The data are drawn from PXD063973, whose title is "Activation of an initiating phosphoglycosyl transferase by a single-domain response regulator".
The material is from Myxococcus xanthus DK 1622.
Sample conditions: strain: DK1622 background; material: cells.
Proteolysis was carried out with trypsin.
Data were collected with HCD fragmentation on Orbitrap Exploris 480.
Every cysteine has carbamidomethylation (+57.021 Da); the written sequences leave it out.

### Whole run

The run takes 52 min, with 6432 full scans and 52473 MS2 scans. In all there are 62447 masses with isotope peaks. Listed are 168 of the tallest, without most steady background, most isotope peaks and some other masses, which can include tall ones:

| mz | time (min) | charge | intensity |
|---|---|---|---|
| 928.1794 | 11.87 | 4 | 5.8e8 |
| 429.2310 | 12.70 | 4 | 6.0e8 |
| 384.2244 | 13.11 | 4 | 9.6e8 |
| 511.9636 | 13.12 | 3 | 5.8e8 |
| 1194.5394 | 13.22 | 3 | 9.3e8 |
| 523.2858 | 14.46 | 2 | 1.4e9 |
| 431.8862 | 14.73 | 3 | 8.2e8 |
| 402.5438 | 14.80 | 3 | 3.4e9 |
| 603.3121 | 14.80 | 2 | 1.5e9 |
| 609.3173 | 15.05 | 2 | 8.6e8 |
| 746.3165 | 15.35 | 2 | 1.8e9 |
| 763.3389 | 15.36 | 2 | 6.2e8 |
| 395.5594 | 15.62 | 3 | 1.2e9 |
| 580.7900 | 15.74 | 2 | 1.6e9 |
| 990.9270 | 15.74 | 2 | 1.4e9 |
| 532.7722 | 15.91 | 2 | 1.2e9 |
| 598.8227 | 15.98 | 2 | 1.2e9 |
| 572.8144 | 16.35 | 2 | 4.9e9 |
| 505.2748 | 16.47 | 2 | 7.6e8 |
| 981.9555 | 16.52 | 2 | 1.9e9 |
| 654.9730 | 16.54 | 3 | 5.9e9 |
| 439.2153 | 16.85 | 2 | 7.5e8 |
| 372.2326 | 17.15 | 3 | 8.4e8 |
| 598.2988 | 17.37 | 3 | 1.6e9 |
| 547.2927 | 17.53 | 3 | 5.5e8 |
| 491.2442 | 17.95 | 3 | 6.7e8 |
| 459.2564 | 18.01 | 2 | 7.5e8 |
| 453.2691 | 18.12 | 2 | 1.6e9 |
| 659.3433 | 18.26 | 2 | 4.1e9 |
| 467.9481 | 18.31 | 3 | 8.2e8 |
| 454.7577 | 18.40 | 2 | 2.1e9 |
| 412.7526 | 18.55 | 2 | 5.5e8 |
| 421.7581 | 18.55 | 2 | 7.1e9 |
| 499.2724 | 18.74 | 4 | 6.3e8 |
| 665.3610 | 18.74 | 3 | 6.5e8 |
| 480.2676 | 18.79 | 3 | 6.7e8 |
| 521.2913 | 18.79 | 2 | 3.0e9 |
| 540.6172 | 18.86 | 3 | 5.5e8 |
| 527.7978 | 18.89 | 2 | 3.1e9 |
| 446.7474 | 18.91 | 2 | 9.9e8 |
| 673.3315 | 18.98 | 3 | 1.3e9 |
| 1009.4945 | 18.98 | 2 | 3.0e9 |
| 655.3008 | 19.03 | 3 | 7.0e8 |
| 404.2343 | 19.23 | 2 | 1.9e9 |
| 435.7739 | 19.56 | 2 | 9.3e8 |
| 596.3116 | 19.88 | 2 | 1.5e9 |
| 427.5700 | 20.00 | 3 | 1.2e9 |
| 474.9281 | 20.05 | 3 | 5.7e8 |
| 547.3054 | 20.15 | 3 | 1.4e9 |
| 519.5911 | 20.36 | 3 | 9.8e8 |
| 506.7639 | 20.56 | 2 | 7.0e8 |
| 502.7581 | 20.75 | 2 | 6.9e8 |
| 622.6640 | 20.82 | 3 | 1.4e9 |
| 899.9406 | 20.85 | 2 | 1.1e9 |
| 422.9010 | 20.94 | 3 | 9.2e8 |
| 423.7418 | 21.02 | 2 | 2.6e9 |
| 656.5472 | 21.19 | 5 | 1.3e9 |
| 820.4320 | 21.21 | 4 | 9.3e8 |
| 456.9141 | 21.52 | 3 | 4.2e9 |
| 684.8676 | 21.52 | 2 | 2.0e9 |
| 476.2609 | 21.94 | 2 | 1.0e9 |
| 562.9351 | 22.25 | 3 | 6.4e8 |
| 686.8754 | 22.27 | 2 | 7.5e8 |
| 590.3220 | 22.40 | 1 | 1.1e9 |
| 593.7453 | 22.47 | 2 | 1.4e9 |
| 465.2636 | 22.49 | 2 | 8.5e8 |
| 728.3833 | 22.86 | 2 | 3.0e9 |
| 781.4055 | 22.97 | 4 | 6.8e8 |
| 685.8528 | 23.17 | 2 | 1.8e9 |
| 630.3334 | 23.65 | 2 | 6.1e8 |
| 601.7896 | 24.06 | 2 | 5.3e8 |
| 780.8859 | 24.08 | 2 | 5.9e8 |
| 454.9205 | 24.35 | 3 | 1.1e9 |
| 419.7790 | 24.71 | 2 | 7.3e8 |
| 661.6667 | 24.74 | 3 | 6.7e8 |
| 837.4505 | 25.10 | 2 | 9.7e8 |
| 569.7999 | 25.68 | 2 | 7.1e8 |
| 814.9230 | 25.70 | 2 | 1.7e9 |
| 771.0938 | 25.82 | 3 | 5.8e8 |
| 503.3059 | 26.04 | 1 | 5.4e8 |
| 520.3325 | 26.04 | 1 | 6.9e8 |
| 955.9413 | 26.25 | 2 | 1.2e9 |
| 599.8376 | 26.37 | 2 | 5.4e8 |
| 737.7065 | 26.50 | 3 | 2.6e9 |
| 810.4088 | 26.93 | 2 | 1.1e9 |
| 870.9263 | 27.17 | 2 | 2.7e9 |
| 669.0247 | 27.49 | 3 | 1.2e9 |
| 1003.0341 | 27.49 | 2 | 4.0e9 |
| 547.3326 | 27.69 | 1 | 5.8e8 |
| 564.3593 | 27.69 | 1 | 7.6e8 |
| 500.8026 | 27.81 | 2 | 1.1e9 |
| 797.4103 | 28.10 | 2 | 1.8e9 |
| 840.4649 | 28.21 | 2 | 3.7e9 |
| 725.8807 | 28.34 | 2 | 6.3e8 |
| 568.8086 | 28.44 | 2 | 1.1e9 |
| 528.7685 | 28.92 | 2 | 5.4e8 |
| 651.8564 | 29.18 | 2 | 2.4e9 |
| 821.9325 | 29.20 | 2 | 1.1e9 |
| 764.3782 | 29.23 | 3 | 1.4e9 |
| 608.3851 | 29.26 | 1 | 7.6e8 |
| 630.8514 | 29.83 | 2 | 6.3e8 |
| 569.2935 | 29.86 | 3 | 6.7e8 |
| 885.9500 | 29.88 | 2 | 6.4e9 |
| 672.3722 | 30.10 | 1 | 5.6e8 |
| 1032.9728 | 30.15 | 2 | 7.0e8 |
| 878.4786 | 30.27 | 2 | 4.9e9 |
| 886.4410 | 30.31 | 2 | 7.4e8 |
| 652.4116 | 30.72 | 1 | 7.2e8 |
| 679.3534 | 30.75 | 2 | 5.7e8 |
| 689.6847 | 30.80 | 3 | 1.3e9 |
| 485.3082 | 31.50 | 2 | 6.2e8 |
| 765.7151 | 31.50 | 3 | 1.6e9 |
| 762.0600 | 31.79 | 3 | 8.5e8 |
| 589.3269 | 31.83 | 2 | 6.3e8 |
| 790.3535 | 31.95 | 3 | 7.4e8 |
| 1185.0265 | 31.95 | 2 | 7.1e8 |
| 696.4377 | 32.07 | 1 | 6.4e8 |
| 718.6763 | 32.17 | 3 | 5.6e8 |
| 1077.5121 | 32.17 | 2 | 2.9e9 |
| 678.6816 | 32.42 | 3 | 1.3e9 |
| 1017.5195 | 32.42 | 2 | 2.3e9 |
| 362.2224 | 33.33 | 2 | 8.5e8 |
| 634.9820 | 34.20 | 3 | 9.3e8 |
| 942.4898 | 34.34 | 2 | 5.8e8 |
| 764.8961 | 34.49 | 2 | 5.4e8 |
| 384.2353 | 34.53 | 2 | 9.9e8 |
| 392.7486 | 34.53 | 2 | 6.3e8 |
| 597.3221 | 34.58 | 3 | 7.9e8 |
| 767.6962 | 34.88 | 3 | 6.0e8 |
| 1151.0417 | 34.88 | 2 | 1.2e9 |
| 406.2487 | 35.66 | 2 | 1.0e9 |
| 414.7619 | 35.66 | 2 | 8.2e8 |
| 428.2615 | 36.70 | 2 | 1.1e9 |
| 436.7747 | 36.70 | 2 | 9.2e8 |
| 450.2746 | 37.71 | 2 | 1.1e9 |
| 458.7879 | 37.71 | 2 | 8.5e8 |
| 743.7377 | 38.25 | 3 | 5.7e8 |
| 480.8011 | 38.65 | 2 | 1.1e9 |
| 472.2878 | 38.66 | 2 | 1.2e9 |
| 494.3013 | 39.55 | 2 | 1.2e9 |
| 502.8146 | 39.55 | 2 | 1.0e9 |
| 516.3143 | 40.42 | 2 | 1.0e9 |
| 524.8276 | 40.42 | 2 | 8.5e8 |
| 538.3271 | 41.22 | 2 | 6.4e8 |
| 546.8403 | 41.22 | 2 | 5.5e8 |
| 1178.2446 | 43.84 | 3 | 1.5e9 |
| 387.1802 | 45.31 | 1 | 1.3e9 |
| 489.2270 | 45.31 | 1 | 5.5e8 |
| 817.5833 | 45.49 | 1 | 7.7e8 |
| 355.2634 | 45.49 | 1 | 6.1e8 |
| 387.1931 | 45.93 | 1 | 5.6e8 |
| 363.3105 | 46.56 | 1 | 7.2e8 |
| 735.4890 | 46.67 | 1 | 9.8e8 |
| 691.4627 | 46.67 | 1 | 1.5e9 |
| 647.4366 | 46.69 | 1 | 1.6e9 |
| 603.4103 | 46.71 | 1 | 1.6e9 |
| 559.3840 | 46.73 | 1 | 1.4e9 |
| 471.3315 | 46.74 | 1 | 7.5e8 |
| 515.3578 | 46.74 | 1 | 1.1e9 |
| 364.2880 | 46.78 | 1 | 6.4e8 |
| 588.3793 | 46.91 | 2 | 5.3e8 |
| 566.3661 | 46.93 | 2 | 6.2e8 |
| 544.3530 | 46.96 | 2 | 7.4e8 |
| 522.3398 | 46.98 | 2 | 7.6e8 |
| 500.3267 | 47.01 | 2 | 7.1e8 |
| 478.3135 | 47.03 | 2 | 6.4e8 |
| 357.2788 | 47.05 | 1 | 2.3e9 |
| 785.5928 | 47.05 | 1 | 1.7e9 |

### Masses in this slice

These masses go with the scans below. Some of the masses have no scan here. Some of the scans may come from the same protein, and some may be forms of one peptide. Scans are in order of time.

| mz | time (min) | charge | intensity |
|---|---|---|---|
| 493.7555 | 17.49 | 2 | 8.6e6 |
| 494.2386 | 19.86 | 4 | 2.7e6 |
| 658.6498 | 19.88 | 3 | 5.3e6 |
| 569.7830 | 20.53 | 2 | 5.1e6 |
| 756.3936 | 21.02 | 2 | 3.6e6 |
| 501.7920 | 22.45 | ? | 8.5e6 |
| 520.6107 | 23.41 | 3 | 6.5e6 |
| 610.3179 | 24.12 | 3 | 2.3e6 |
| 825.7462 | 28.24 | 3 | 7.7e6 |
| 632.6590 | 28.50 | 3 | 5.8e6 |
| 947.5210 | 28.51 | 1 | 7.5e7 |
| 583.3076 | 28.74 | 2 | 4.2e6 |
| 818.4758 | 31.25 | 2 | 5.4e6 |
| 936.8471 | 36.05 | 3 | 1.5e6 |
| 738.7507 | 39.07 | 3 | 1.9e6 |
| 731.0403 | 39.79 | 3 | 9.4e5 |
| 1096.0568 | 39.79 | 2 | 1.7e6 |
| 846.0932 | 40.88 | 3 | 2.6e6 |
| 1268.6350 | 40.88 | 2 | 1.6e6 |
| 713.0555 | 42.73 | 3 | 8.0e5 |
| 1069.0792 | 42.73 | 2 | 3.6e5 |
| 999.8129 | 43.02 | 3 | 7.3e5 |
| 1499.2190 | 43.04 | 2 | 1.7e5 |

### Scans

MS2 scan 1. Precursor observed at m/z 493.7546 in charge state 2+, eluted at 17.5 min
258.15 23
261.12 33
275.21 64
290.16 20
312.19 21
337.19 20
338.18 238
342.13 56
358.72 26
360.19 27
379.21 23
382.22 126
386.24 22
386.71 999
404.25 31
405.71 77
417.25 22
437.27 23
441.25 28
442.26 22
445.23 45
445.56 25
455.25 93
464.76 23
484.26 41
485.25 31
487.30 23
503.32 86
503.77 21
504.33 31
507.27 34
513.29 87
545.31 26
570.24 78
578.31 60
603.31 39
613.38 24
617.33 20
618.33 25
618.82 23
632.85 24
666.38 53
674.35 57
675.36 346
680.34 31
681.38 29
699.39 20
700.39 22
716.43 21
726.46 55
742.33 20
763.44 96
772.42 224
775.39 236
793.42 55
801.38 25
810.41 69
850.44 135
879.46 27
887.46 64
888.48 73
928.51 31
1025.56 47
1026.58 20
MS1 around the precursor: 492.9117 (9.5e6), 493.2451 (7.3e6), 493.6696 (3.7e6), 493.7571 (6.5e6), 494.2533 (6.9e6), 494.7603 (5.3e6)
Proposed peptide: DVPPAFQGR [0.99]
Marked peaks:
258.15 23 unassigned
261.12 33 unassigned
275.21 64 unassigned
290.16 20 unassigned
312.19 21 unassigned
337.19 20 unassigned
338.18 238 y6++
342.13 56 unassigned
358.72 26 unassigned
360.19 27 unassigned
379.21 23 unassigned
382.22 126 unassigned
386.24 22 unassigned
386.71 999 y7++
404.25 31 unassigned
405.71 77 unassigned
417.25 22 unassigned
437.27 23 unassigned
441.25 28 unassigned
442.26 22 unassigned
445.23 45 unassigned
445.56 25 unassigned
455.25 93 unassigned
464.76 23 unassigned
484.26 41 unassigned
485.25 31 precursor-NH3++
487.30 23 unassigned
503.32 86 unassigned
503.77 21 unassigned
504.33 31 unassigned
507.27 34 y4
513.29 87 unassigned
545.31 26 unassigned
570.24 78 unassigned
578.31 60 y5
603.31 39 unassigned
613.38 24 unassigned
617.33 20 unassigned
618.33 25 unassigned
618.82 23 unassigned
632.85 24 unassigned
666.38 53 unassigned
674.35 57 unassigned
675.36 346 y6
680.34 31 unassigned
681.38 29 unassigned
699.39 20 unassigned
700.39 22 unassigned
716.43 21 unassigned
726.46 55 unassigned
742.33 20 unassigned
763.44 96 unassigned
772.42 224 y7
775.39 236 unassigned
793.42 55 unassigned
801.38 25 unassigned
810.41 69 unassigned
850.44 135 unassigned
879.46 27 unassigned
887.46 64 unassigned
888.48 73 unassigned
928.51 31 unassigned
1025.56 47 unassigned
1026.58 20 unassigned
Likely interfering peptide: SGPDELDPYVEKK/3 at m/z 492.91, with y2 (275.21), y3 (404.25), y4 (503.32), y5 (666.38), y6 (763.44)

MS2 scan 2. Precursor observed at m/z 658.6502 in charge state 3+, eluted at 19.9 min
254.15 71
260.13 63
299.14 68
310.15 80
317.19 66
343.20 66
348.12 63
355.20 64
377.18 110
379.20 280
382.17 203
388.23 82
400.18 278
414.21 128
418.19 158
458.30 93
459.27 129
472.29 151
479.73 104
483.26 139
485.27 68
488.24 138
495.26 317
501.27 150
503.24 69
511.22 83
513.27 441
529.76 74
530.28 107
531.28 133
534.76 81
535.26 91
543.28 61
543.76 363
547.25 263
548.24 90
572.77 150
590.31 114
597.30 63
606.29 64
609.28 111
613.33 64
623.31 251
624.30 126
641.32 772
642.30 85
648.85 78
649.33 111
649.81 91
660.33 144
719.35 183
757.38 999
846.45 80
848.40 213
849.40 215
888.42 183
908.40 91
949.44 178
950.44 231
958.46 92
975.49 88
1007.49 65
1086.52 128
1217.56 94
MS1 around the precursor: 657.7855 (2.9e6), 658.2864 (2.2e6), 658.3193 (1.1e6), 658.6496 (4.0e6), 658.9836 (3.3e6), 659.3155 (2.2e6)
Proposed peptide: AIEDVLADMQKPEPM(+15.99)DR [0.50] / LNHHPVQMQMPIGAEDR via the M+1 peak [0.25]
Marked peaks under the best match:
254.15 71 unassigned
260.13 63 unassigned
299.14 68 unassigned
310.15 80 unassigned
317.19 66 unassigned
343.20 66 unassigned
348.12 63 unassigned
355.20 64 unassigned
377.18 110 unassigned
379.20 280 unassigned
382.17 203 unassigned
388.23 82 unassigned
400.18 278 unassigned
414.21 128 unassigned
418.19 158 unassigned
458.30 93 unassigned
459.27 129 unassigned
472.29 151 unassigned
479.73 104 unassigned
483.26 139 unassigned
485.27 68 unassigned
488.24 138 unassigned
495.26 317 unassigned
501.27 150 unassigned
503.24 69 unassigned
511.22 83 unassigned
513.27 441 unassigned
529.76 74 unassigned
530.28 107 unassigned
531.28 133 unassigned
534.76 81 unassigned
535.26 91 unassigned
543.28 61 unassigned
543.76 363 unassigned
547.25 263 unassigned
548.24 90 unassigned
572.77 150 unassigned
590.31 114 unassigned
597.30 63 unassigned
606.29 64 unassigned
609.28 111 unassigned
613.33 64 unassigned
623.31 251 unassigned
624.30 126 unassigned
641.32 772 unassigned
642.30 85 unassigned
648.85 78 unassigned
649.33 111 unassigned
649.81 91 unassigned
660.33 144 unassigned
719.35 183 unassigned
757.38 999 unassigned
846.45 80 unassigned
848.40 213 unassigned
849.40 215 unassigned
888.42 183 y7
908.40 91 unassigned
949.44 178 unassigned
950.44 231 unassigned
958.46 92 b9
975.49 88 unassigned
1007.49 65 unassigned
1086.52 128 b10
1217.56 94 unassigned

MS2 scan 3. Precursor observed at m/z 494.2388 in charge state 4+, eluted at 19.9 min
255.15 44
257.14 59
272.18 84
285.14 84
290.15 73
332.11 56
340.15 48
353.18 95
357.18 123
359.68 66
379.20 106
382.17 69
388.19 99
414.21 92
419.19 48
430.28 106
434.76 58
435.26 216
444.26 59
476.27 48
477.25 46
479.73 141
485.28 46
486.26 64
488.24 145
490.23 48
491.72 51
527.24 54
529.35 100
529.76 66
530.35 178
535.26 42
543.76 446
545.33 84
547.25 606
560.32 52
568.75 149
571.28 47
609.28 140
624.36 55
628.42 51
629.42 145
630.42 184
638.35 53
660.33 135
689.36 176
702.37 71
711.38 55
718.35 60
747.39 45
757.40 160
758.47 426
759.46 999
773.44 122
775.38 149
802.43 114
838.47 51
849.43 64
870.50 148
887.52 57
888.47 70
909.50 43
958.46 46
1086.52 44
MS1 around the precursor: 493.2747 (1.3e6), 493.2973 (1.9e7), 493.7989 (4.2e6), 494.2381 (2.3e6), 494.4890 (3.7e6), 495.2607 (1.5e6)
Proposed peptide: LNHHPVQMQMPIGAEDR via the M+1 peak [0.85]
Marked peaks:
255.15 44 unassigned
257.14 59 unassigned
272.18 84 unassigned
285.14 84 unassigned
290.15 73 y2
332.11 56 unassigned
340.15 48 unassigned
353.18 95 unassigned
357.18 123 unassigned
359.68 66 unassigned
379.20 106 y7++
382.17 69 unassigned
388.19 99 unassigned
414.21 92 unassigned
419.19 48 y3
430.28 106 unassigned
434.76 58 unassigned
435.26 216 unassigned
444.26 59 unassigned
476.27 48 unassigned
477.25 46 unassigned
479.73 141 unassigned
485.28 46 unassigned
486.26 64 unassigned
488.24 145 unassigned
490.23 48 y4
491.72 51 unassigned
527.24 54 unassigned
529.35 100 unassigned
529.76 66 unassigned
530.35 178 unassigned
535.26 42 unassigned
543.76 446 unassigned
545.33 84 unassigned
547.25 606 y5
560.32 52 unassigned
568.75 149 unassigned
571.28 47 unassigned
609.28 140 unassigned
624.36 55 unassigned
628.42 51 unassigned
629.42 145 unassigned
630.42 184 unassigned
638.35 53 unassigned
660.33 135 y6
689.36 176 unassigned
702.37 71 unassigned
711.38 55 unassigned
718.35 60 unassigned
747.39 45 unassigned
757.40 160 unassigned
758.47 426 unassigned
759.46 999 unassigned
773.44 122 unassigned
775.38 149 unassigned
802.43 114 unassigned
838.47 51 unassigned
849.43 64 unassigned
870.50 148 unassigned
887.52 57 unassigned
888.47 70 unassigned
909.50 43 unassigned
958.46 46 unassigned
1086.52 44 unassigned

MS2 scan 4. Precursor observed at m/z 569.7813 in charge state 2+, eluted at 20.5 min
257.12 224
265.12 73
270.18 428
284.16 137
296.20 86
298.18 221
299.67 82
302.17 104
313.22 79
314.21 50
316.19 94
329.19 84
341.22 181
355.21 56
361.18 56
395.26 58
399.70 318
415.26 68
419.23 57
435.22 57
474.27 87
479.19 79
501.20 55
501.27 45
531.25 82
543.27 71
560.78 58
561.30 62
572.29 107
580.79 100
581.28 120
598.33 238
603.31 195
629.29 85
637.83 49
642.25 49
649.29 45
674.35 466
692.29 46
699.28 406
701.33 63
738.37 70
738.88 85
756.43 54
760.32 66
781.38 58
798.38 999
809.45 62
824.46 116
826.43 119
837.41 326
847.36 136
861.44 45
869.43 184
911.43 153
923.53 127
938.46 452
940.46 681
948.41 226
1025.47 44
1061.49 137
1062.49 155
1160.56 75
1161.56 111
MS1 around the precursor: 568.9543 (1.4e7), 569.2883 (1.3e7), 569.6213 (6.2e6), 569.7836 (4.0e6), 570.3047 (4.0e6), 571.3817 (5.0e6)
Proposed peptide: LNIVGYCDGK [0.90]
Marked peaks:
257.12 224 unassigned
265.12 73 unassigned
270.18 428 unassigned
284.16 137 unassigned
296.20 86 unassigned
298.18 221 unassigned
299.67 82 unassigned
302.17 104 unassigned
313.22 79 a3
314.21 50 unassigned
316.19 94 unassigned
329.19 84 unassigned
341.22 181 b3
355.21 56 unassigned
361.18 56 unassigned
395.26 58 unassigned
399.70 318 unassigned
415.26 68 unassigned
419.23 57 unassigned
435.22 57 unassigned
474.27 87 unassigned
479.19 79 y4
501.20 55 unassigned
501.27 45 unassigned
531.25 82 unassigned
543.27 71 unassigned
560.78 58 unassigned
561.30 62 unassigned
572.29 107 unassigned
580.79 100 unassigned
581.28 120 unassigned
598.33 238 unassigned
603.31 195 unassigned
629.29 85 unassigned
637.83 49 unassigned
642.25 49 y5
649.29 45 unassigned
674.35 466 unassigned
692.29 46 unassigned
699.28 406 y6
701.33 63 unassigned
738.37 70 unassigned
738.88 85 unassigned
756.43 54 unassigned
760.32 66 unassigned
781.38 58 unassigned
798.38 999 unassigned
809.45 62 unassigned
824.46 116 unassigned
826.43 119 unassigned
837.41 326 unassigned
847.36 136 unassigned
861.44 45 unassigned
869.43 184 unassigned
911.43 153 y8
923.53 127 unassigned
938.46 452 unassigned
940.46 681 unassigned
948.41 226 unassigned
1025.47 44 y9
1061.49 137 unassigned
1062.49 155 unassigned
1160.56 75 unassigned
1161.56 111 unassigned

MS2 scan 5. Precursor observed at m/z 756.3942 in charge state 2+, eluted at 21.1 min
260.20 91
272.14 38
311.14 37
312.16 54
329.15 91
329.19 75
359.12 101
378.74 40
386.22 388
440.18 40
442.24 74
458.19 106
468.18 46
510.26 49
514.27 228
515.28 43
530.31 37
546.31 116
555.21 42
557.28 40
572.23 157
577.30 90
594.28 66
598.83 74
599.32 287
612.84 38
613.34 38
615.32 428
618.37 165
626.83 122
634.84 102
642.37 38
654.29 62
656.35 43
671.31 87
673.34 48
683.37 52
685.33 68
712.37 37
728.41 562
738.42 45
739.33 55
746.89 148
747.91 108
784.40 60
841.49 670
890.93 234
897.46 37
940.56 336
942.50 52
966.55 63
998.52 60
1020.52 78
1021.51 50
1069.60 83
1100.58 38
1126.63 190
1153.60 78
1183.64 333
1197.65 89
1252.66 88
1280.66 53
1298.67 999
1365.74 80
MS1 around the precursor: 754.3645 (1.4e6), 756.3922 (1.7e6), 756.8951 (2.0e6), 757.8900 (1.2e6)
Proposed peptide: NVDGGEVLLTQPNR [0.99]
Marked peaks:
260.20 91 unassigned
272.14 38 y2-NH3
311.14 37 b3-H2O
312.16 54 unassigned
329.15 91 b3
329.19 75 unassigned
359.12 101 int(DGGE)
378.74 40 unassigned
386.22 388 y3
440.18 40 unassigned
442.24 74 unassigned
458.19 106 unassigned
468.18 46 unassigned
510.26 49 unassigned
514.27 228 y4
515.28 43 unassigned
530.31 37 unassigned
546.31 116 unassigned
555.21 42 b6-NH3
557.28 40 unassigned
572.23 157 b6
577.30 90 unassigned
594.28 66 unassigned
598.83 74 unassigned
599.32 287 unassigned
612.84 38 unassigned
613.34 38 unassigned
615.32 428 y5
618.37 165 unassigned
626.83 122 unassigned
634.84 102 unassigned
642.37 38 unassigned
654.29 62 unassigned
656.35 43 unassigned
671.31 87 b7
673.34 48 unassigned
683.37 52 unassigned
685.33 68 unassigned
712.37 37 unassigned
728.41 562 y6
738.42 45 unassigned
739.33 55 unassigned
746.89 148 unassigned
747.91 108 unassigned
784.40 60 unassigned
841.49 670 y7
890.93 234 unassigned
897.46 37 b9
940.56 336 y8
942.50 52 unassigned
966.55 63 unassigned
998.52 60 b10
1020.52 78 unassigned
1021.51 50 unassigned
1069.60 83 y9
1100.58 38 unassigned
1126.63 190 y10
1153.60 78 unassigned
1183.64 333 y11
1197.65 89 unassigned
1252.66 88 unassigned
1280.66 53 y12-H2O
1298.67 999 y12
1365.74 80 unassigned

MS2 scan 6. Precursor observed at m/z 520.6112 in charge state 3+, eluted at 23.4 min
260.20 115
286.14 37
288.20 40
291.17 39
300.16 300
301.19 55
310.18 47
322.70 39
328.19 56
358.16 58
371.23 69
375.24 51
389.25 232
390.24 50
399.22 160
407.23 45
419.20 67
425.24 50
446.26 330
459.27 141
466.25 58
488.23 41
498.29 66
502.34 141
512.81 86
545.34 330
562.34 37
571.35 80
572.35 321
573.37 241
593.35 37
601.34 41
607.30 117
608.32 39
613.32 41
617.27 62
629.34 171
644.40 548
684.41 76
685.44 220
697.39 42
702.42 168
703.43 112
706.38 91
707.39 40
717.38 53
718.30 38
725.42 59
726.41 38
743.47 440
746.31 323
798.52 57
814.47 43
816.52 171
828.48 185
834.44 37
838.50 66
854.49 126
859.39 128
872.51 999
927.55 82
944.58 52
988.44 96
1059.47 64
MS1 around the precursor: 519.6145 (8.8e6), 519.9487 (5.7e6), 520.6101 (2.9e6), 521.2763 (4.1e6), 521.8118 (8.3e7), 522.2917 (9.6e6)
Proposed peptide: DRFPLPQVTETTR [0.70]
Marked peaks:
260.20 115 unassigned
286.14 37 unassigned
288.20 40 unassigned
291.17 39 unassigned
300.16 300 unassigned
301.19 55 unassigned
310.18 47 unassigned
322.70 39 unassigned
328.19 56 unassigned
358.16 58 unassigned
371.23 69 unassigned
375.24 51 unassigned
389.25 232 unassigned
390.24 50 unassigned
399.22 160 unassigned
407.23 45 unassigned
419.20 67 b3
425.24 50 unassigned
446.26 330 unassigned
459.27 141 unassigned
466.25 58 y8++
488.23 41 unassigned
498.29 66 unassigned
502.34 141 unassigned
512.81 86 unassigned
545.34 330 unassigned
562.34 37 unassigned
571.35 80 unassigned
572.35 321 unassigned
573.37 241 unassigned
593.35 37 unassigned
601.34 41 a5
607.30 117 y5
608.32 39 unassigned
613.32 41 unassigned
617.27 62 unassigned
629.34 171 b5
644.40 548 unassigned
684.41 76 unassigned
685.44 220 unassigned
697.39 42 unassigned
702.42 168 unassigned
703.43 112 unassigned
706.38 91 y6
707.39 40 unassigned
717.38 53 unassigned
718.30 38 unassigned
725.42 59 unassigned
726.41 38 unassigned
743.47 440 unassigned
746.31 323 unassigned
798.52 57 unassigned
814.47 43 unassigned
816.52 171 unassigned
828.48 185 unassigned
834.44 37 y7
838.50 66 unassigned
854.49 126 unassigned
859.39 128 unassigned
872.51 999 unassigned
927.55 82 unassigned
944.58 52 unassigned
988.44 96 unassigned
1059.47 64 unassigned

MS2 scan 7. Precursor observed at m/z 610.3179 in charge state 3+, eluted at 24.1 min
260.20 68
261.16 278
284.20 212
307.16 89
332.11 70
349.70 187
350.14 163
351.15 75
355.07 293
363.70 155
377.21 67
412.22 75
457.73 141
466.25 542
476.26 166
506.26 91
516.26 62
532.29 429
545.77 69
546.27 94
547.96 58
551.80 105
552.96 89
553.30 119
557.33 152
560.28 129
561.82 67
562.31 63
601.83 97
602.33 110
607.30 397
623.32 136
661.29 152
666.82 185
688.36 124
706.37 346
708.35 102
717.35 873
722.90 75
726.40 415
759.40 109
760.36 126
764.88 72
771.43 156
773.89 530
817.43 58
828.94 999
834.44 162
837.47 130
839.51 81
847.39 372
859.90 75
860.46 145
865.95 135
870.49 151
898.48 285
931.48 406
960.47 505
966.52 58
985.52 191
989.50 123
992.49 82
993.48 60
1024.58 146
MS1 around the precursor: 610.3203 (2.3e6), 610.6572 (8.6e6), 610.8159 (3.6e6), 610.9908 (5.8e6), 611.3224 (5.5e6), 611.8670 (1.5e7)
Proposed peptide: ATPDRFPLPQVTETTR [0.90]
Marked peaks:
260.20 68 unassigned
261.16 278 unassigned
284.20 212 unassigned
307.16 89 unassigned
332.11 70 unassigned
349.70 187 unassigned
350.14 163 unassigned
351.15 75 unassigned
355.07 293 unassigned
363.70 155 unassigned
377.21 67 y3
412.22 75 unassigned
457.73 141 y8-NH3++
466.25 542 y8++
476.26 166 unassigned
506.26 91 y4
516.26 62 int(PDRF)
532.29 429 unassigned
545.77 69 unassigned
546.27 94 unassigned
547.96 58 unassigned
551.80 105 unassigned
552.96 89 y14+++
553.30 119 b10-H2O++
557.33 152 unassigned
560.28 129 unassigned
561.82 67 unassigned
562.31 63 y10-H2O++
601.83 97 unassigned
602.33 110 unassigned
607.30 397 y5
623.32 136 unassigned
661.29 152 unassigned
666.82 185 unassigned
688.36 124 y6-H2O
706.37 346 y6
708.35 102 unassigned
717.35 873 unassigned
722.90 75 y12++
726.40 415 int(PDRFPL)
759.40 109 unassigned
760.36 126 unassigned
764.88 72 unassigned
771.43 156 unassigned
773.89 530 unassigned
817.43 58 unassigned
828.94 999 y14++
834.44 162 y7
837.47 130 unassigned
839.51 81 unassigned
847.39 372 unassigned
859.90 75 unassigned
860.46 145 unassigned
865.95 135 unassigned
870.49 151 unassigned
898.48 285 b8
931.48 406 y8
960.47 505 unassigned
966.52 58 unassigned
985.52 191 unassigned
989.50 123 unassigned
992.49 82 unassigned
993.48 60 unassigned
1024.58 146 unassigned

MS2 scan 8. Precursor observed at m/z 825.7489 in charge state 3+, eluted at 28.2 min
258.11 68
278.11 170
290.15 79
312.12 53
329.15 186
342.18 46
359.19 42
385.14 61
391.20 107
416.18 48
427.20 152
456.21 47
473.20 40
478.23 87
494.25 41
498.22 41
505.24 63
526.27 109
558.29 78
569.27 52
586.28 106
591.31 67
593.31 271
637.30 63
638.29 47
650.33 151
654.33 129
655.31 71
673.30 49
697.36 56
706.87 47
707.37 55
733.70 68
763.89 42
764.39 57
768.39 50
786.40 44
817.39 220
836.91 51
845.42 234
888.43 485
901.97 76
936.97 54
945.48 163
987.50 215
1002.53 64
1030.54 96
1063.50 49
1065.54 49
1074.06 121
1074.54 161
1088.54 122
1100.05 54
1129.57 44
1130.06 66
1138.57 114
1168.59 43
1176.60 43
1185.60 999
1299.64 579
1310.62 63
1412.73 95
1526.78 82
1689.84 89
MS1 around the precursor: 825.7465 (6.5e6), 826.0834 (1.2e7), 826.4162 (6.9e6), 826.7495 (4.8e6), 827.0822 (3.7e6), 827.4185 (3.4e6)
Proposed peptide: AQESGLSIYNINPTVAYQVHDR [0.99]
Marked peaks:
258.11 68 int(QE)
278.11 170 int(YN)
290.15 79 y2
312.12 53 b3-NH3
329.15 186 b3
342.18 46 int(NIN)
359.19 42 unassigned
385.14 61 unassigned
391.20 107 int(IYN)
416.18 48 b4
427.20 152 y3
456.21 47 unassigned
473.20 40 b5
478.23 87 int(SIYN)
494.25 41 y8++
498.22 41 unassigned
505.24 63 int(YNIN)
526.27 109 y4
558.29 78 a6
569.27 52 unassigned
586.28 106 b6
591.31 67 unassigned
593.31 271 y10++
637.30 63 unassigned
638.29 47 unassigned
650.33 151 y11++
654.33 129 y5
655.31 71 b7-H2O
673.30 49 unassigned
697.36 56 unassigned
706.87 47 y12++
707.37 55 y12++ isotope
733.70 68 unassigned
763.89 42 y13++
764.39 57 y13++ isotope
768.39 50 b8-H2O
786.40 44 b8
817.39 220 y6
836.91 51 y14-NH3++
845.42 234 y14++
888.43 485 y7
901.97 76 y15++
936.97 54 y16-NH3++
945.48 163 y16++
987.50 215 y8
1002.53 64 unassigned
1030.54 96 y18++
1063.50 49 b10
1065.54 49 y19-NH3++
1074.06 121 y19++
1074.54 161 unassigned
1088.54 122 y9
1100.05 54 unassigned
1129.57 44 y20-H2O++
1130.06 66 y20-NH3++
1138.57 114 y20++
1168.59 43 y10-NH3
1176.60 43 b11
1185.60 999 y10
1299.64 579 y11
1310.62 63 unassigned
1412.73 95 y12
1526.78 82 y13
1689.84 89 y14

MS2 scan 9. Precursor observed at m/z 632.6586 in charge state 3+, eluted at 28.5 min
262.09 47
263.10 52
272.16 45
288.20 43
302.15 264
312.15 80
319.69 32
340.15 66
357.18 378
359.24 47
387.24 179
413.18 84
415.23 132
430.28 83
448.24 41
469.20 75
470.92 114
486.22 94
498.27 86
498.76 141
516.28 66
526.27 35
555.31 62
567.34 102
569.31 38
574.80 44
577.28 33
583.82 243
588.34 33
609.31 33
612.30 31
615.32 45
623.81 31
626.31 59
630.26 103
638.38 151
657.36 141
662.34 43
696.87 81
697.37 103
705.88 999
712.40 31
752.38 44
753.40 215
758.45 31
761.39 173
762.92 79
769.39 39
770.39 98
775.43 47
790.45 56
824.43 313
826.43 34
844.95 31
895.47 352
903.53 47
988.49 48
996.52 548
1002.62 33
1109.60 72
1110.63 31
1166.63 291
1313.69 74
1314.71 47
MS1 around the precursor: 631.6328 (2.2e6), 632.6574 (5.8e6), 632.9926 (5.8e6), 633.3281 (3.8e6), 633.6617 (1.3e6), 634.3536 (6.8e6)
Proposed peptide: DQLEPFGLTAADAHAALR [0.99]
Marked peaks:
262.09 47 unassigned
263.10 52 unassigned
272.16 45 unassigned
288.20 43 y2
302.15 264 int(PFG)
312.15 80 unassigned
319.69 32 y6++
340.15 66 b3-NH3
357.18 378 b3
359.24 47 y3
387.24 179 unassigned
413.18 84 unassigned
415.23 132 int(PFGL)
430.28 83 y4
448.24 41 y9++
469.20 75 b4-NH3
470.92 114 unassigned
486.22 94 b4
498.27 86 unassigned
498.76 141 y10++
516.28 66 int(PFGLT)
526.27 35 unassigned
555.31 62 y11++
567.34 102 y5
569.31 38 unassigned
574.80 44 unassigned
577.28 33 unassigned
583.82 243 y12++
588.34 33 unassigned
609.31 33 unassigned
612.30 31 unassigned
615.32 45 unassigned
623.81 31 unassigned
626.31 59 unassigned
630.26 103 unassigned
638.38 151 y6
657.36 141 y13++
662.34 43 unassigned
696.87 81 y14-H2O++
697.37 103 y14-NH3++
705.88 999 y14++
712.40 31 unassigned
752.38 44 unassigned
753.40 215 y7
758.45 31 unassigned
761.39 173 y15-H2O++
762.92 79 unassigned
769.39 39 unassigned
770.39 98 y15++
775.43 47 unassigned
790.45 56 unassigned
824.43 313 y8
826.43 34 unassigned
844.95 31 unassigned
895.47 352 y9
903.53 47 unassigned
988.49 48 unassigned
996.52 548 y10
1002.62 33 unassigned
1109.60 72 y11
1110.63 31 unassigned
1166.63 291 y12
1313.69 74 y13
1314.71 47 unassigned

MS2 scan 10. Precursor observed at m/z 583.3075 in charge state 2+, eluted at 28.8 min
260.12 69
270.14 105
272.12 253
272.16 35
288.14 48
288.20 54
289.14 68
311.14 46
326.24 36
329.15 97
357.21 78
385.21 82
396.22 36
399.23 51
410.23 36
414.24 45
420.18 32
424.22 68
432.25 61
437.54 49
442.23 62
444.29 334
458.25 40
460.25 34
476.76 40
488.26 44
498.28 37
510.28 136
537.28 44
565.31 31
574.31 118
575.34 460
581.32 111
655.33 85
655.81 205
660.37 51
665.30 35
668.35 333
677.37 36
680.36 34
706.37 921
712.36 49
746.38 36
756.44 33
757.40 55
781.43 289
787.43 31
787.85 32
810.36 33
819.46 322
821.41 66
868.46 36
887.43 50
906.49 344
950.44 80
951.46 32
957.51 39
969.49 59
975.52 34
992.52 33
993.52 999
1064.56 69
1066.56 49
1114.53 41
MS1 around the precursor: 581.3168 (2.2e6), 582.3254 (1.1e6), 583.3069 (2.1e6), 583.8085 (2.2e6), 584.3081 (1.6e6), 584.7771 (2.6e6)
Proposed peptide: TASSLMMGVLR [0.99]
Marked peaks:
260.12 69 b3
270.14 105 unassigned
272.12 253 unassigned
272.16 35 unassigned
288.14 48 unassigned
288.20 54 y2
289.14 68 unassigned
311.14 46 unassigned
326.24 36 unassigned
329.15 97 b4-H2O
357.21 78 unassigned
385.21 82 unassigned
396.22 36 unassigned
399.23 51 unassigned
410.23 36 y7++
414.24 45 unassigned
420.18 32 unassigned
424.22 68 unassigned
432.25 61 unassigned
437.54 49 unassigned
442.23 62 b5-H2O
444.29 334 y4
458.25 40 unassigned
460.25 34 b5
476.76 40 unassigned
488.26 44 y9-H2O++
498.28 37 unassigned
510.28 136 unassigned
537.28 44 unassigned
565.31 31 unassigned
574.31 118 precursor-H2O++
575.34 460 y5
581.32 111 unassigned
655.33 85 unassigned
655.81 205 unassigned
660.37 51 unassigned
665.30 35 unassigned
668.35 333 unassigned
677.37 36 unassigned
680.36 34 unassigned
706.37 921 y6
712.36 49 unassigned
746.38 36 unassigned
756.44 33 unassigned
757.40 55 unassigned
781.43 289 unassigned
787.43 31 unassigned
787.85 32 unassigned
810.36 33 unassigned
819.46 322 y7
821.41 66 unassigned
868.46 36 unassigned
887.43 50 unassigned
906.49 344 y8
950.44 80 unassigned
951.46 32 unassigned
957.51 39 unassigned
969.49 59 unassigned
975.52 34 y9-H2O
992.52 33 unassigned
993.52 999 y9
1064.56 69 y10
1066.56 49 unassigned
1114.53 41 unassigned

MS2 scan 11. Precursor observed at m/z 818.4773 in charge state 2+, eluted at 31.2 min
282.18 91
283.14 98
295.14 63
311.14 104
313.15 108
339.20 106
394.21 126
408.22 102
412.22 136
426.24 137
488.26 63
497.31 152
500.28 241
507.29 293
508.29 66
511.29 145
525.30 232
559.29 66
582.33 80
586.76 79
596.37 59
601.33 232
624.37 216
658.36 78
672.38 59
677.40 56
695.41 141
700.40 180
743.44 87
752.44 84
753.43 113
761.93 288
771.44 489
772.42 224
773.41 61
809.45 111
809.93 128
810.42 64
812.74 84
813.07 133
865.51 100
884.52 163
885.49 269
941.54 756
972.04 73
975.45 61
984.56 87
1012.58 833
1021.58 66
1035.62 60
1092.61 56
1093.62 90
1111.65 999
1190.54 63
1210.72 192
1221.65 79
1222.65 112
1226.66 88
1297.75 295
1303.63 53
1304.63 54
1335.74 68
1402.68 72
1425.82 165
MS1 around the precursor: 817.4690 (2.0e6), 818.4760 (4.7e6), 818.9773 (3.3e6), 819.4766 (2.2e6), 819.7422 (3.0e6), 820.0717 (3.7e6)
Proposed peptide: LPQSVVAGIAVTPLDR [0.99]
Marked peaks:
282.18 91 unassigned
283.14 98 unassigned
295.14 63 int(PQS-H2O)
311.14 104 unassigned
313.15 108 int(PQS)
339.20 106 b3
394.21 126 unassigned
408.22 102 b4-H2O
412.22 136 int(PQSV)
426.24 137 b4
488.26 63 unassigned
497.31 152 a5
500.28 241 y4
507.29 293 b5-H2O
508.29 66 unassigned
511.29 145 int(PQSVV)
525.30 232 b5
559.29 66 unassigned
582.33 80 int(PQSVVA)
586.76 79 unassigned
596.37 59 a6
601.33 232 y5
624.37 216 b6
658.36 78 unassigned
672.38 59 unassigned
677.40 56 b7-H2O
695.41 141 b7
700.40 180 y6
743.44 87 unassigned
752.44 84 b8
753.43 113 y7-H2O
761.93 288 y15++
771.44 489 y7
772.42 224 unassigned
773.41 61 unassigned
809.45 111 unassigned
809.93 128 unassigned
810.42 64 unassigned
812.74 84 unassigned
813.07 133 unassigned
865.51 100 b9
884.52 163 y8
885.49 269 unassigned
941.54 756 y9
972.04 73 unassigned
975.45 61 unassigned
984.56 87 unassigned
1012.58 833 y10
1021.58 66 unassigned
1035.62 60 b11
1092.61 56 unassigned
1093.62 90 y11-H2O
1111.65 999 y11
1190.54 63 unassigned
1210.72 192 y12
1221.65 79 unassigned
1222.65 112 unassigned
1226.66 88 unassigned
1297.75 295 y13
1303.63 53 unassigned
1304.63 54 unassigned
1335.74 68 unassigned
1402.68 72 unassigned
1425.82 165 y14

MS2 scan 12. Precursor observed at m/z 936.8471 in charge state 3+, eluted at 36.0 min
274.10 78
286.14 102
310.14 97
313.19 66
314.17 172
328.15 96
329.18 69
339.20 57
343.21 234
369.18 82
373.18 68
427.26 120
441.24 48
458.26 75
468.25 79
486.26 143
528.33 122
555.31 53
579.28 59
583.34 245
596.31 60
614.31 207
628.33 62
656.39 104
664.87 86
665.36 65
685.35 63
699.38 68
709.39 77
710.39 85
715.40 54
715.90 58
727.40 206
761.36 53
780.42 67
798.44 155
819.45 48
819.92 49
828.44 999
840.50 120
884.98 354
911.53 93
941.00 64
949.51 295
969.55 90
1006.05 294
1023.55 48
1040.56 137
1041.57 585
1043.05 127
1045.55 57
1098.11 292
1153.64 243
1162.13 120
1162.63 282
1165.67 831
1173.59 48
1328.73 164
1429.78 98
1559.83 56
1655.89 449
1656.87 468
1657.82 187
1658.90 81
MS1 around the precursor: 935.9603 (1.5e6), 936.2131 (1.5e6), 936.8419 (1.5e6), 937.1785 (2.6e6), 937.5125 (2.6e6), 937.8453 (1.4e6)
Proposed peptide: VGESLQIALELPETYPVEALQGKPAR [0.99]
Marked peaks:
274.10 78 int(GES)
286.14 102 b3
310.14 97 int(PET-H2O)
313.19 66 int(QIA)
314.17 172 int(ALE)
328.15 96 int(PET)
329.18 69 int(SLQ)
339.20 57 unassigned
343.21 234 y3
369.18 82 unassigned
373.18 68 b4
427.26 120 int(IALE)
441.24 48 int(LPET)
458.26 75 a5
468.25 79 b5-H2O
486.26 143 b5
528.33 122 y5
555.31 53 unassigned
579.28 59 unassigned
583.34 245 y11++
596.31 60 b6-H2O
614.31 207 b6
628.33 62 unassigned
656.39 104 y6
664.87 86 y12++
665.36 65 unassigned
685.35 63 unassigned
699.38 68 unassigned
709.39 77 b7-H2O
710.39 85 unassigned
715.40 54 y13++
715.90 58 y13++ isotope
727.40 206 b7
761.36 53 unassigned
780.42 67 b8-H2O
798.44 155 b8
819.45 48 y15-H2O++
819.92 49 y15-NH3++
828.44 999 y15++
840.50 120 y8
884.98 354 y16++
911.53 93 b9
941.00 64 y17-NH3++
949.51 295 y17++
969.55 90 y9
1006.05 294 y18++
1023.55 48 b10-NH3
1040.56 137 b10
1041.57 585 y19++
1043.05 127 unassigned
1045.55 57 unassigned
1098.11 292 y20++
1153.64 243 b11
1162.13 120 y21++
1162.63 282 y21++ isotope
1165.67 831 y11
1173.59 48 unassigned
1328.73 164 y12
1429.78 98 y13
1559.83 56 unassigned
1655.89 449 y15
1656.87 468 unassigned
1657.82 187 unassigned
1658.90 81 unassigned

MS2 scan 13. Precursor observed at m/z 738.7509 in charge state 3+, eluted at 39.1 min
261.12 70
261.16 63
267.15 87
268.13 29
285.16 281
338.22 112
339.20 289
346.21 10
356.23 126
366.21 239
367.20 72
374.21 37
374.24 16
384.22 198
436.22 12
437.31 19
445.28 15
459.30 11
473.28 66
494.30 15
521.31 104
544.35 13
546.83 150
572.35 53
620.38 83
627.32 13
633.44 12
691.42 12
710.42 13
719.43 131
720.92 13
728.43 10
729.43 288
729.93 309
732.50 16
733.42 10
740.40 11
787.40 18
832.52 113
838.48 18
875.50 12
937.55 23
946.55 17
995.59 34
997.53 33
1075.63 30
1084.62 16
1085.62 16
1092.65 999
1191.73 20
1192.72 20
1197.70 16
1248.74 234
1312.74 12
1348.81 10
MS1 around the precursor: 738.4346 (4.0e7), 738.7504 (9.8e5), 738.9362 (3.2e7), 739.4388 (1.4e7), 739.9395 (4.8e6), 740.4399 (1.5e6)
Proposed peptide: unknown
Some peaks fit a peptide that may have been co-isolated: QVGVPYIVVFLNK/2 at m/z 738.43, with y2 (261.16), b3 (285.16), b4 (384.22), y4 (521.31), y5 (620.38), y8 (995.59), y9 (1092.65), y11 (1248.74)

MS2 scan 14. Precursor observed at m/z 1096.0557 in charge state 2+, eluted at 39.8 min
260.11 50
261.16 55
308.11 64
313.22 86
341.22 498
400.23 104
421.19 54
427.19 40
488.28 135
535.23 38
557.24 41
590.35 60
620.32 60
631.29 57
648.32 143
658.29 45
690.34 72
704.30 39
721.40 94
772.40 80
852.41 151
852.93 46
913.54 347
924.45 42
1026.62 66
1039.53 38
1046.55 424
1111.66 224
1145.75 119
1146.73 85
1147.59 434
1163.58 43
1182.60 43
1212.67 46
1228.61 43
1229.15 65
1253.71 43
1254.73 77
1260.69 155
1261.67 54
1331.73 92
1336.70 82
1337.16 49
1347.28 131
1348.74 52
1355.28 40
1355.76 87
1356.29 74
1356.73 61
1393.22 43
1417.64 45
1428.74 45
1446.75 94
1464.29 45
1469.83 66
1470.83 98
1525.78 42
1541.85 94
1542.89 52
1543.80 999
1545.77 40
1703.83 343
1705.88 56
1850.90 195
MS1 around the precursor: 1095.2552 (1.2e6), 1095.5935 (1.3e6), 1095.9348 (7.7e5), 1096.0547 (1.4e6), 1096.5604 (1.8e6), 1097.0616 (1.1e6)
Proposed peptide: NLLFCPDAITPEVMGSLSVK [0.99]
Marked peaks:
260.11 50 unassigned
261.16 55 unassigned
308.11 64 int(FC)
313.22 86 a3
341.22 498 b3
400.23 104 unassigned
421.19 54 int(LFC)
427.19 40 unassigned
488.28 135 b4
535.23 38 unassigned
557.24 41 unassigned
590.35 60 y6
620.32 60 a5
631.29 57 b5-NH3
648.32 143 b5
658.29 45 unassigned
690.34 72 unassigned
704.30 39 unassigned
721.40 94 y7
772.40 80 y15++
852.41 151 y16++
852.93 46 unassigned
913.54 347 unassigned
924.45 42 unassigned
1026.62 66 unassigned
1039.53 38 unassigned
1046.55 424 y10
1111.66 224 unassigned
1145.75 119 unassigned
1146.73 85 unassigned
1147.59 434 y11
1163.58 43 unassigned
1182.60 43 unassigned
1212.67 46 unassigned
1228.61 43 unassigned
1229.15 65 unassigned
1253.71 43 unassigned
1254.73 77 unassigned
1260.69 155 y12
1261.67 54 unassigned
1331.73 92 y13
1336.70 82 unassigned
1337.16 49 unassigned
1347.28 131 unassigned
1348.74 52 unassigned
1355.28 40 unassigned
1355.76 87 unassigned
1356.29 74 unassigned
1356.73 61 unassigned
1393.22 43 unassigned
1417.64 45 unassigned
1428.74 45 y14-H2O
1446.75 94 y14
1464.29 45 unassigned
1469.83 66 unassigned
1470.83 98 unassigned
1525.78 42 y15-H2O
1541.85 94 unassigned
1542.89 52 unassigned
1543.80 999 y15
1545.77 40 unassigned
1703.83 343 y16
1705.88 56 unassigned
1850.90 195 y17
Likely interfering peptide: LIMQYASENLIPVTLELGGK/2 at m/z 1095.10, with y3 (261.16), y9 (913.54), y10 (1026.62), b10 (1163.58)

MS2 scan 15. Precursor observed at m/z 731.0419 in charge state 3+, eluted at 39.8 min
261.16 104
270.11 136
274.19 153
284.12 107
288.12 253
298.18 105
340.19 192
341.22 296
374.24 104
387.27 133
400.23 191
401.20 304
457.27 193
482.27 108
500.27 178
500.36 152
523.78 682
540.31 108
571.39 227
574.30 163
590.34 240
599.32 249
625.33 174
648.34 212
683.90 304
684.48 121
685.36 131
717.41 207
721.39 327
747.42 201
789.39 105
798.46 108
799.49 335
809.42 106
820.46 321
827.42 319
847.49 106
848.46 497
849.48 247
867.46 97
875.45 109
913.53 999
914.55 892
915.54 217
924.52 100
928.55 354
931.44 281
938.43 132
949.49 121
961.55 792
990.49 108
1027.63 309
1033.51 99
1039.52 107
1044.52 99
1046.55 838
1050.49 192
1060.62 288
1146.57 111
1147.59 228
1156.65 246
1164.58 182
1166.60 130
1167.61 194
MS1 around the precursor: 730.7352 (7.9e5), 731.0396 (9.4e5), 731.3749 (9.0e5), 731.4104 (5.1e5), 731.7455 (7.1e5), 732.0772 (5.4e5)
Same neutral mass as scan 14, in a different charge state and at about the same time. Recurring here: that scan's b3, y6, y7, y10 and y11.
Proposed peptide: NLLFCPDAITPEVMGSLSVK [0.90]
Marked peaks:
261.16 104 unassigned
270.11 136 unassigned
274.19 153 unassigned
284.12 107 int(PDA)
288.12 253 unassigned
298.18 105 unassigned
340.19 192 unassigned
341.22 296 b3
374.24 104 int(LLF)
387.27 133 unassigned
400.23 191 unassigned
401.20 304 int(DAIT)
457.27 193 unassigned
482.27 108 unassigned
500.27 178 unassigned
500.36 152 unassigned
523.78 682 y10++
540.31 108 unassigned
571.39 227 unassigned
574.30 163 y11++
590.34 240 y6
599.32 249 unassigned
625.33 174 unassigned
648.34 212 unassigned
683.90 304 unassigned
684.48 121 unassigned
685.36 131 unassigned
717.41 207 unassigned
721.39 327 y7
747.42 201 unassigned
789.39 105 unassigned
798.46 108 unassigned
799.49 335 unassigned
809.42 106 unassigned
820.46 321 y8
827.42 319 unassigned
847.49 106 unassigned
848.46 497 unassigned
849.48 247 unassigned
867.46 97 unassigned
875.45 109 unassigned
913.53 999 unassigned
914.55 892 unassigned
915.54 217 unassigned
924.52 100 unassigned
928.55 354 unassigned
931.44 281 b8
938.43 132 unassigned
949.49 121 y9
961.55 792 unassigned
990.49 108 unassigned
1027.63 309 unassigned
1033.51 99 unassigned
1039.52 107 unassigned
1044.52 99 b9
1046.55 838 y10
1050.49 192 unassigned
1060.62 288 unassigned
1146.57 111 unassigned
1147.59 228 y11
1156.65 246 unassigned
1164.58 182 unassigned
1166.60 130 unassigned
1167.61 194 unassigned
Likely interfering peptide: DLKEQGGVPLEVEDLALLVR/3 at m/z 731.74, with y2 (274.19), y4 (500.36), y5 (571.39), b8 (827.42), y8 (928.55), y10 (1156.65), b11 (1166.60)

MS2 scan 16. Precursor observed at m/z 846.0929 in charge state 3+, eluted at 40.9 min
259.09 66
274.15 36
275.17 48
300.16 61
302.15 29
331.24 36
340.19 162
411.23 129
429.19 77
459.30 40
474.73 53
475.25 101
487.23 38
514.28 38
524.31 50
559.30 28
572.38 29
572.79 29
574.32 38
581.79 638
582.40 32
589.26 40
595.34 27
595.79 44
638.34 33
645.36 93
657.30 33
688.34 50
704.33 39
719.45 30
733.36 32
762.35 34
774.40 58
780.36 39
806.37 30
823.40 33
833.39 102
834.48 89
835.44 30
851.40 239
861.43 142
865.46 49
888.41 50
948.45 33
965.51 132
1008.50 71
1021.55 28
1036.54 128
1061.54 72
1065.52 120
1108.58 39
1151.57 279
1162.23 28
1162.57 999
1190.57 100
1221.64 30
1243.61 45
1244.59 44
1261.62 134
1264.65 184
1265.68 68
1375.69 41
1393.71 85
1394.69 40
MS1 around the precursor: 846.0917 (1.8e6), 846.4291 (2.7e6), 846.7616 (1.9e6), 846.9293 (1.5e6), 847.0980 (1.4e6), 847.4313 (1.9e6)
Proposed peptide: FGMTTELAPIEALPGFSEAVAEGAK [0.99]
Marked peaks:
259.09 66 unassigned
274.15 36 unassigned
275.17 48 y3
300.16 61 unassigned
302.15 29 int(PGF)
331.24 36 unassigned
340.19 162 int(PIE)
411.23 129 unassigned
429.19 77 unassigned
459.30 40 unassigned
474.73 53 unassigned
475.25 101 y5
487.23 38 unassigned
514.28 38 unassigned
524.31 50 int(PIEAL)
559.30 28 unassigned
572.38 29 unassigned
572.79 29 y12-H2O++
574.32 38 y6
581.79 638 y12++
582.40 32 unassigned
589.26 40 int(PGFSEA)
595.34 27 unassigned
595.79 44 unassigned
638.34 33 y13++
645.36 93 y7
657.30 33 unassigned
688.34 50 unassigned
704.33 39 unassigned
719.45 30 unassigned
733.36 32 unassigned
762.35 34 b7-H2O
774.40 58 y8
780.36 39 b7
806.37 30 unassigned
823.40 33 a8
833.39 102 b8-H2O
834.48 89 unassigned
835.44 30 unassigned
851.40 239 b8
861.43 142 y9
865.46 49 unassigned
888.41 50 unassigned
948.45 33 b9
965.51 132 unassigned
1008.50 71 y10
1021.55 28 unassigned
1036.54 128 unassigned
1061.54 72 b10
1065.52 120 y11
1108.58 39 unassigned
1151.57 279 unassigned
1162.23 28 unassigned
1162.57 999 y12
1190.57 100 b11
1221.64 30 unassigned
1243.61 45 b12-H2O
1244.59 44 unassigned
1261.62 134 b12
1264.65 184 unassigned
1265.68 68 unassigned
1375.69 41 unassigned
1393.71 85 unassigned
1394.69 40 unassigned
Likely interfering peptide: GLEELDAMDFLQLAK/2 at m/z 846.93, with b3 (300.16), y3 (331.24), b4 (429.19), y4 (459.30), y6 (719.45), y8 (965.51), y10 (1151.57), y11 (1264.65), y12 (1393.71)

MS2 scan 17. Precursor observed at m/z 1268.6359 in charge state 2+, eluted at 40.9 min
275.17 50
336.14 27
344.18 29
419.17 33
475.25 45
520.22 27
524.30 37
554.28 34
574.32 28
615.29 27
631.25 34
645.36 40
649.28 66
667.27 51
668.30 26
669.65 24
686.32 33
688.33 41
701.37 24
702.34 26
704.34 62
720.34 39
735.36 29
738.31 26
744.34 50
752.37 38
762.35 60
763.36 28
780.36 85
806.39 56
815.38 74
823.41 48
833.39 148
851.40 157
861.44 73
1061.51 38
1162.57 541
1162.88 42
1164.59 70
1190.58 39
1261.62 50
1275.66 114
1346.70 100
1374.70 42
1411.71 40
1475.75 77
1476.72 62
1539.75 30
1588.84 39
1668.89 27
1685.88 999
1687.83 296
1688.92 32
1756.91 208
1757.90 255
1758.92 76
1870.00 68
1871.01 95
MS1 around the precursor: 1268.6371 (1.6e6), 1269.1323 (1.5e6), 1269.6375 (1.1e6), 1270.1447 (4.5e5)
The same neutral mass as scan 16, at another charge and at about the same time. The peaks in common include that scan's b11, b12, y3, y5, y6, y7, y9 and y12.
Proposed peptide: FGMTTELAPIEALPGFSEAVAEGAK [0.99]
Marked peaks:
275.17 50 y3
336.14 27 b3
344.18 29 int(TEL)
419.17 33 b4-H2O
475.25 45 y5
520.22 27 b5-H2O
524.30 37 unassigned
554.28 34 unassigned
574.32 28 y6
615.29 27 unassigned
631.25 34 unassigned
645.36 40 y7
649.28 66 unassigned
667.27 51 b6
668.30 26 unassigned
669.65 24 unassigned
686.32 33 unassigned
688.33 41 unassigned
701.37 24 unassigned
702.34 26 unassigned
704.34 62 unassigned
720.34 39 unassigned
735.36 29 unassigned
738.31 26 unassigned
744.34 50 unassigned
752.37 38 a7
762.35 60 b7-H2O
763.36 28 unassigned
780.36 85 b7
806.39 56 unassigned
815.38 74 unassigned
823.41 48 a8
833.39 148 b8-H2O
851.40 157 b8
861.44 73 y9
1061.51 38 unassigned
1162.57 541 y12
1162.88 42 unassigned
1164.59 70 unassigned
1190.58 39 b11
1261.62 50 b12
1275.66 114 y13
1346.70 100 y14
1374.70 42 b13
1411.71 40 unassigned
1475.75 77 y15
1476.72 62 unassigned
1539.75 30 unassigned
1588.84 39 y16
1668.89 27 unassigned
1685.88 999 y17
1687.83 296 unassigned
1688.92 32 unassigned
1756.91 208 y18
1757.90 255 unassigned
1758.92 76 unassigned
1870.00 68 y19
1871.01 95 y19 isotope

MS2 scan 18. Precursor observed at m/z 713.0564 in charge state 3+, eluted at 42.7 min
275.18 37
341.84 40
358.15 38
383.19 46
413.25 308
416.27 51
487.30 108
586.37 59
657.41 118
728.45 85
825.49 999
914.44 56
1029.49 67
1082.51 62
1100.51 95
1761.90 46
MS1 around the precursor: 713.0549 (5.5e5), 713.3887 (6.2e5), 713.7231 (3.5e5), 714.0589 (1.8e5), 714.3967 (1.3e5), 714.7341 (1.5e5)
Proposed peptide: ADLTVEADVDALVPAAVAALGR [0.90]
Marked peaks:
275.18 37 unassigned
341.84 40 unassigned
358.15 38 unassigned
383.19 46 b4-H2O
413.25 308 y9++
416.27 51 y4
487.30 108 y5
586.37 59 y6
657.41 118 y7
728.45 85 y8
825.49 999 y9
914.44 56 b9
1029.49 67 b10
1082.51 62 b11-H2O
1100.51 95 b11
1761.90 46 unassigned

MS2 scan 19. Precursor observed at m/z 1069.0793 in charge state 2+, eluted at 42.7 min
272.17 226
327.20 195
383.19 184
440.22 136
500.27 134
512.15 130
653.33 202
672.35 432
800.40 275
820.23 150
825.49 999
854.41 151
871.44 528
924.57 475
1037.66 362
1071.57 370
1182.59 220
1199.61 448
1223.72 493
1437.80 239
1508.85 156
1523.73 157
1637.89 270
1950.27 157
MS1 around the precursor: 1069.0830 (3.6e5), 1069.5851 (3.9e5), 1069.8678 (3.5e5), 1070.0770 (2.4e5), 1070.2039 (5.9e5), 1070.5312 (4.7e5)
Proposed peptide: ADLTVEADVDALVPAAVAALGR [0.90]
Marked peaks:
272.17 226 unassigned
327.20 195 unassigned
383.19 184 b4-H2O
440.22 136 unassigned
500.27 134 b5
512.15 130 unassigned
653.33 202 unassigned
672.35 432 unassigned
800.40 275 unassigned
820.23 150 unassigned
825.49 999 y9
854.41 151 unassigned
871.44 528 unassigned
924.57 475 y10
1037.66 362 y11
1071.57 370 unassigned
1182.59 220 unassigned
1199.61 448 unassigned
1223.72 493 y13
1437.80 239 y15
1508.85 156 y16
1523.73 157 unassigned
1637.89 270 y17
1950.27 157 unassigned
Likely interfering peptide: INVYYLENANAEELASTLQSLAQGTGNAPR/3 at m/z 1069.86, with y2 (272.17), b3 (327.20), b5 (653.33), y7 (672.35), y8 (800.40), y9 (871.44), y12 (1199.61)

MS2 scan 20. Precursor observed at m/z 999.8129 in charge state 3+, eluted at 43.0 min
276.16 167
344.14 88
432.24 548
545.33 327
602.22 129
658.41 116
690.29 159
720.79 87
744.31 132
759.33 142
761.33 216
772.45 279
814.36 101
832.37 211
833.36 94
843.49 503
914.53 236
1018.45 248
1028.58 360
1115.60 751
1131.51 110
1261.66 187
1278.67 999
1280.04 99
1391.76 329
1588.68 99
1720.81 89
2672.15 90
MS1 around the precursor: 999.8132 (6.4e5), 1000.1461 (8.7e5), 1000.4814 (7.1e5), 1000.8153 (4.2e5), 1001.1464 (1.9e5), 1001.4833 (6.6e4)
Proposed peptide: SSGMANAAAAWLDDSSAIYSNAANILGVEK [0.99]
Marked peaks:
276.16 167 y2
344.14 88 int(LDD)
432.24 548 y4
545.33 327 y5
602.22 129 b7-NH3
658.41 116 y6
690.29 159 b8
720.79 87 unassigned
744.31 132 b9-NH3
759.33 142 unassigned
761.33 216 b9
772.45 279 y7
814.36 101 b10-H2O
832.37 211 b10
833.36 94 unassigned
843.49 503 y8
914.53 236 y9
1018.45 248 b11
1028.58 360 y10
1115.60 751 y11
1131.51 110 b12
1261.66 187 y12-NH3
1278.67 999 y12
1280.04 99 unassigned
1391.76 329 y13
1588.68 99 b17-H2O
1720.81 89 unassigned
2672.15 90 unassigned

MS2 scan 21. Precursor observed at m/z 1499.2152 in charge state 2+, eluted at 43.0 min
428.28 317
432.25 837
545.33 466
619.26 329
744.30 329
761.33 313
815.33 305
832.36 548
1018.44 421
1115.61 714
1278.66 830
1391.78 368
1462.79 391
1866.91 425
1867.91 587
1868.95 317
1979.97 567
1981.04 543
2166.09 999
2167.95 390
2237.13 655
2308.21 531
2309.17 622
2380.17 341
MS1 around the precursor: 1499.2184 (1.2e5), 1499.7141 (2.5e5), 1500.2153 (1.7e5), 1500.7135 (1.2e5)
Same neutral mass as scan 20, in a different charge state and at about the same time. Recurring here: scan 20's b9, b10, b11, y4, y5, y11, y12 and y13.
Proposed peptide: SSGMANAAAAWLDDSSAIYSNAANILGVEK [0.90]
Marked peaks:
428.28 317 unassigned
432.25 837 y4
545.33 466 y5
619.26 329 b7
744.30 329 b9-NH3
761.33 313 b9
815.33 305 b10-NH3
832.36 548 b10
1018.44 421 b11
1115.61 714 y11
1278.66 830 y12
1391.78 368 y13
1462.79 391 y14
1866.91 425 y18
1867.91 587 y18 isotope
1868.95 317 unassigned
1979.97 567 y19
1981.04 543 unassigned
2166.09 999 y20
2167.95 390 unassigned
2237.13 655 y21
2308.21 531 unassigned
2309.17 622 unassigned
2380.17 341 unassigned

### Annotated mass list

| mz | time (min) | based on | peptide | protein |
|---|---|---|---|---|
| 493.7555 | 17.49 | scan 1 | DVPPAFQGR | Outer membrane protein P1 (Q1CWS0) |
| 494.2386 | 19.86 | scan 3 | LNHHPVQMQMPIGAEDR via the M+1 peak | fusA1 |
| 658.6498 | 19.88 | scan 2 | AIEDVLADMQKPEPM(+15.99)DR (uncertain) | mfd, if the peptide is right |
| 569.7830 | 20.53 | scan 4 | LNIVGYCDGK | Trigger factor (Q1CZ89) |
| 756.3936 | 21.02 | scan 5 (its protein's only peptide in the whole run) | NVDGGEVLLTQPNR | 2',3'-cyclic-nucleotide 2'-phosphodiesterase (Q1CYX8) (rests on one peptide) |
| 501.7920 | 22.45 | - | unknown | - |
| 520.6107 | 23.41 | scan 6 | DRFPLPQVTETTR (uncertain) | lipA, if the peptide is right |
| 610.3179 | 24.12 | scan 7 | ATPDRFPLPQVTETTR | lipA |
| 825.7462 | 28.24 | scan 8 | AQESGLSIYNINPTVAYQVHDR | Outer membrane protein P1 (Q1CWS0) |
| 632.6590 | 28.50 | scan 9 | DQLEPFGLTAADAHAALR | Trigger factor (Q1CZ89) |
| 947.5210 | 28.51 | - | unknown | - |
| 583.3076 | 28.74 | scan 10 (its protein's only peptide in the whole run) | TASSLMMGVLR | Uncharacterized protein (Q1DBV5) (rests on one peptide) |
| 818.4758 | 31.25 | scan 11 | LPQSVVAGIAVTPLDR | Outer membrane protein P1 (Q1CWS0) |
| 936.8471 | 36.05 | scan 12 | VGESLQIALELPETYPVEALQGKPAR | Trigger factor (Q1CZ89) |
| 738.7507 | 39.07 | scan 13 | unknown | - |
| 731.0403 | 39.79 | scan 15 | NLLFCPDAITPEVMGSLSVK | non-specific serine/threonine protein kinase (Q1D2X1) |
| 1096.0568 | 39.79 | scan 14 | NLLFCPDAITPEVMGSLSVK | non-specific serine/threonine protein kinase (Q1D2X1) |
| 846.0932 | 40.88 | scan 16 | FGMTTELAPIEALPGFSEAVAEGAK | Trigger factor (Q1CZ89) |
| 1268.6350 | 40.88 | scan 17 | FGMTTELAPIEALPGFSEAVAEGAK | Trigger factor (Q1CZ89) |
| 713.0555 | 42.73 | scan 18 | ADLTVEADVDALVPAAVAALGR | NAD dependent epimerase/dehydratase family protein (Q1D480) |
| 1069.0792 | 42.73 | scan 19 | ADLTVEADVDALVPAAVAALGR | NAD dependent epimerase/dehydratase family protein (Q1D480) |
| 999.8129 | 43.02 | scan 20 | SSGMANAAAAWLDDSSAIYSNAANILGVEK | Outer membrane protein P1 (Q1CWS0) |
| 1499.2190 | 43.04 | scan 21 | SSGMANAAAAWLDDSSAIYSNAANILGVEK | Outer membrane protein P1 (Q1CWS0) |

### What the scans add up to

- Scans 1, 8, 11, 20 and 21: 4 peptides of Outer membrane protein P1 (MXAN_7040, Q1CWS0). These scans cover residues 30-59, 131-152, 227-235 and 247-262 of its 397 residues.
- Scans 4, 9, 12, 16 and 17: 4 peptides of Trigger factor (MXAN_6153, Q1CZ89). These scans cover residues 125-134, 142-192 and 342-359 of its 396 residues.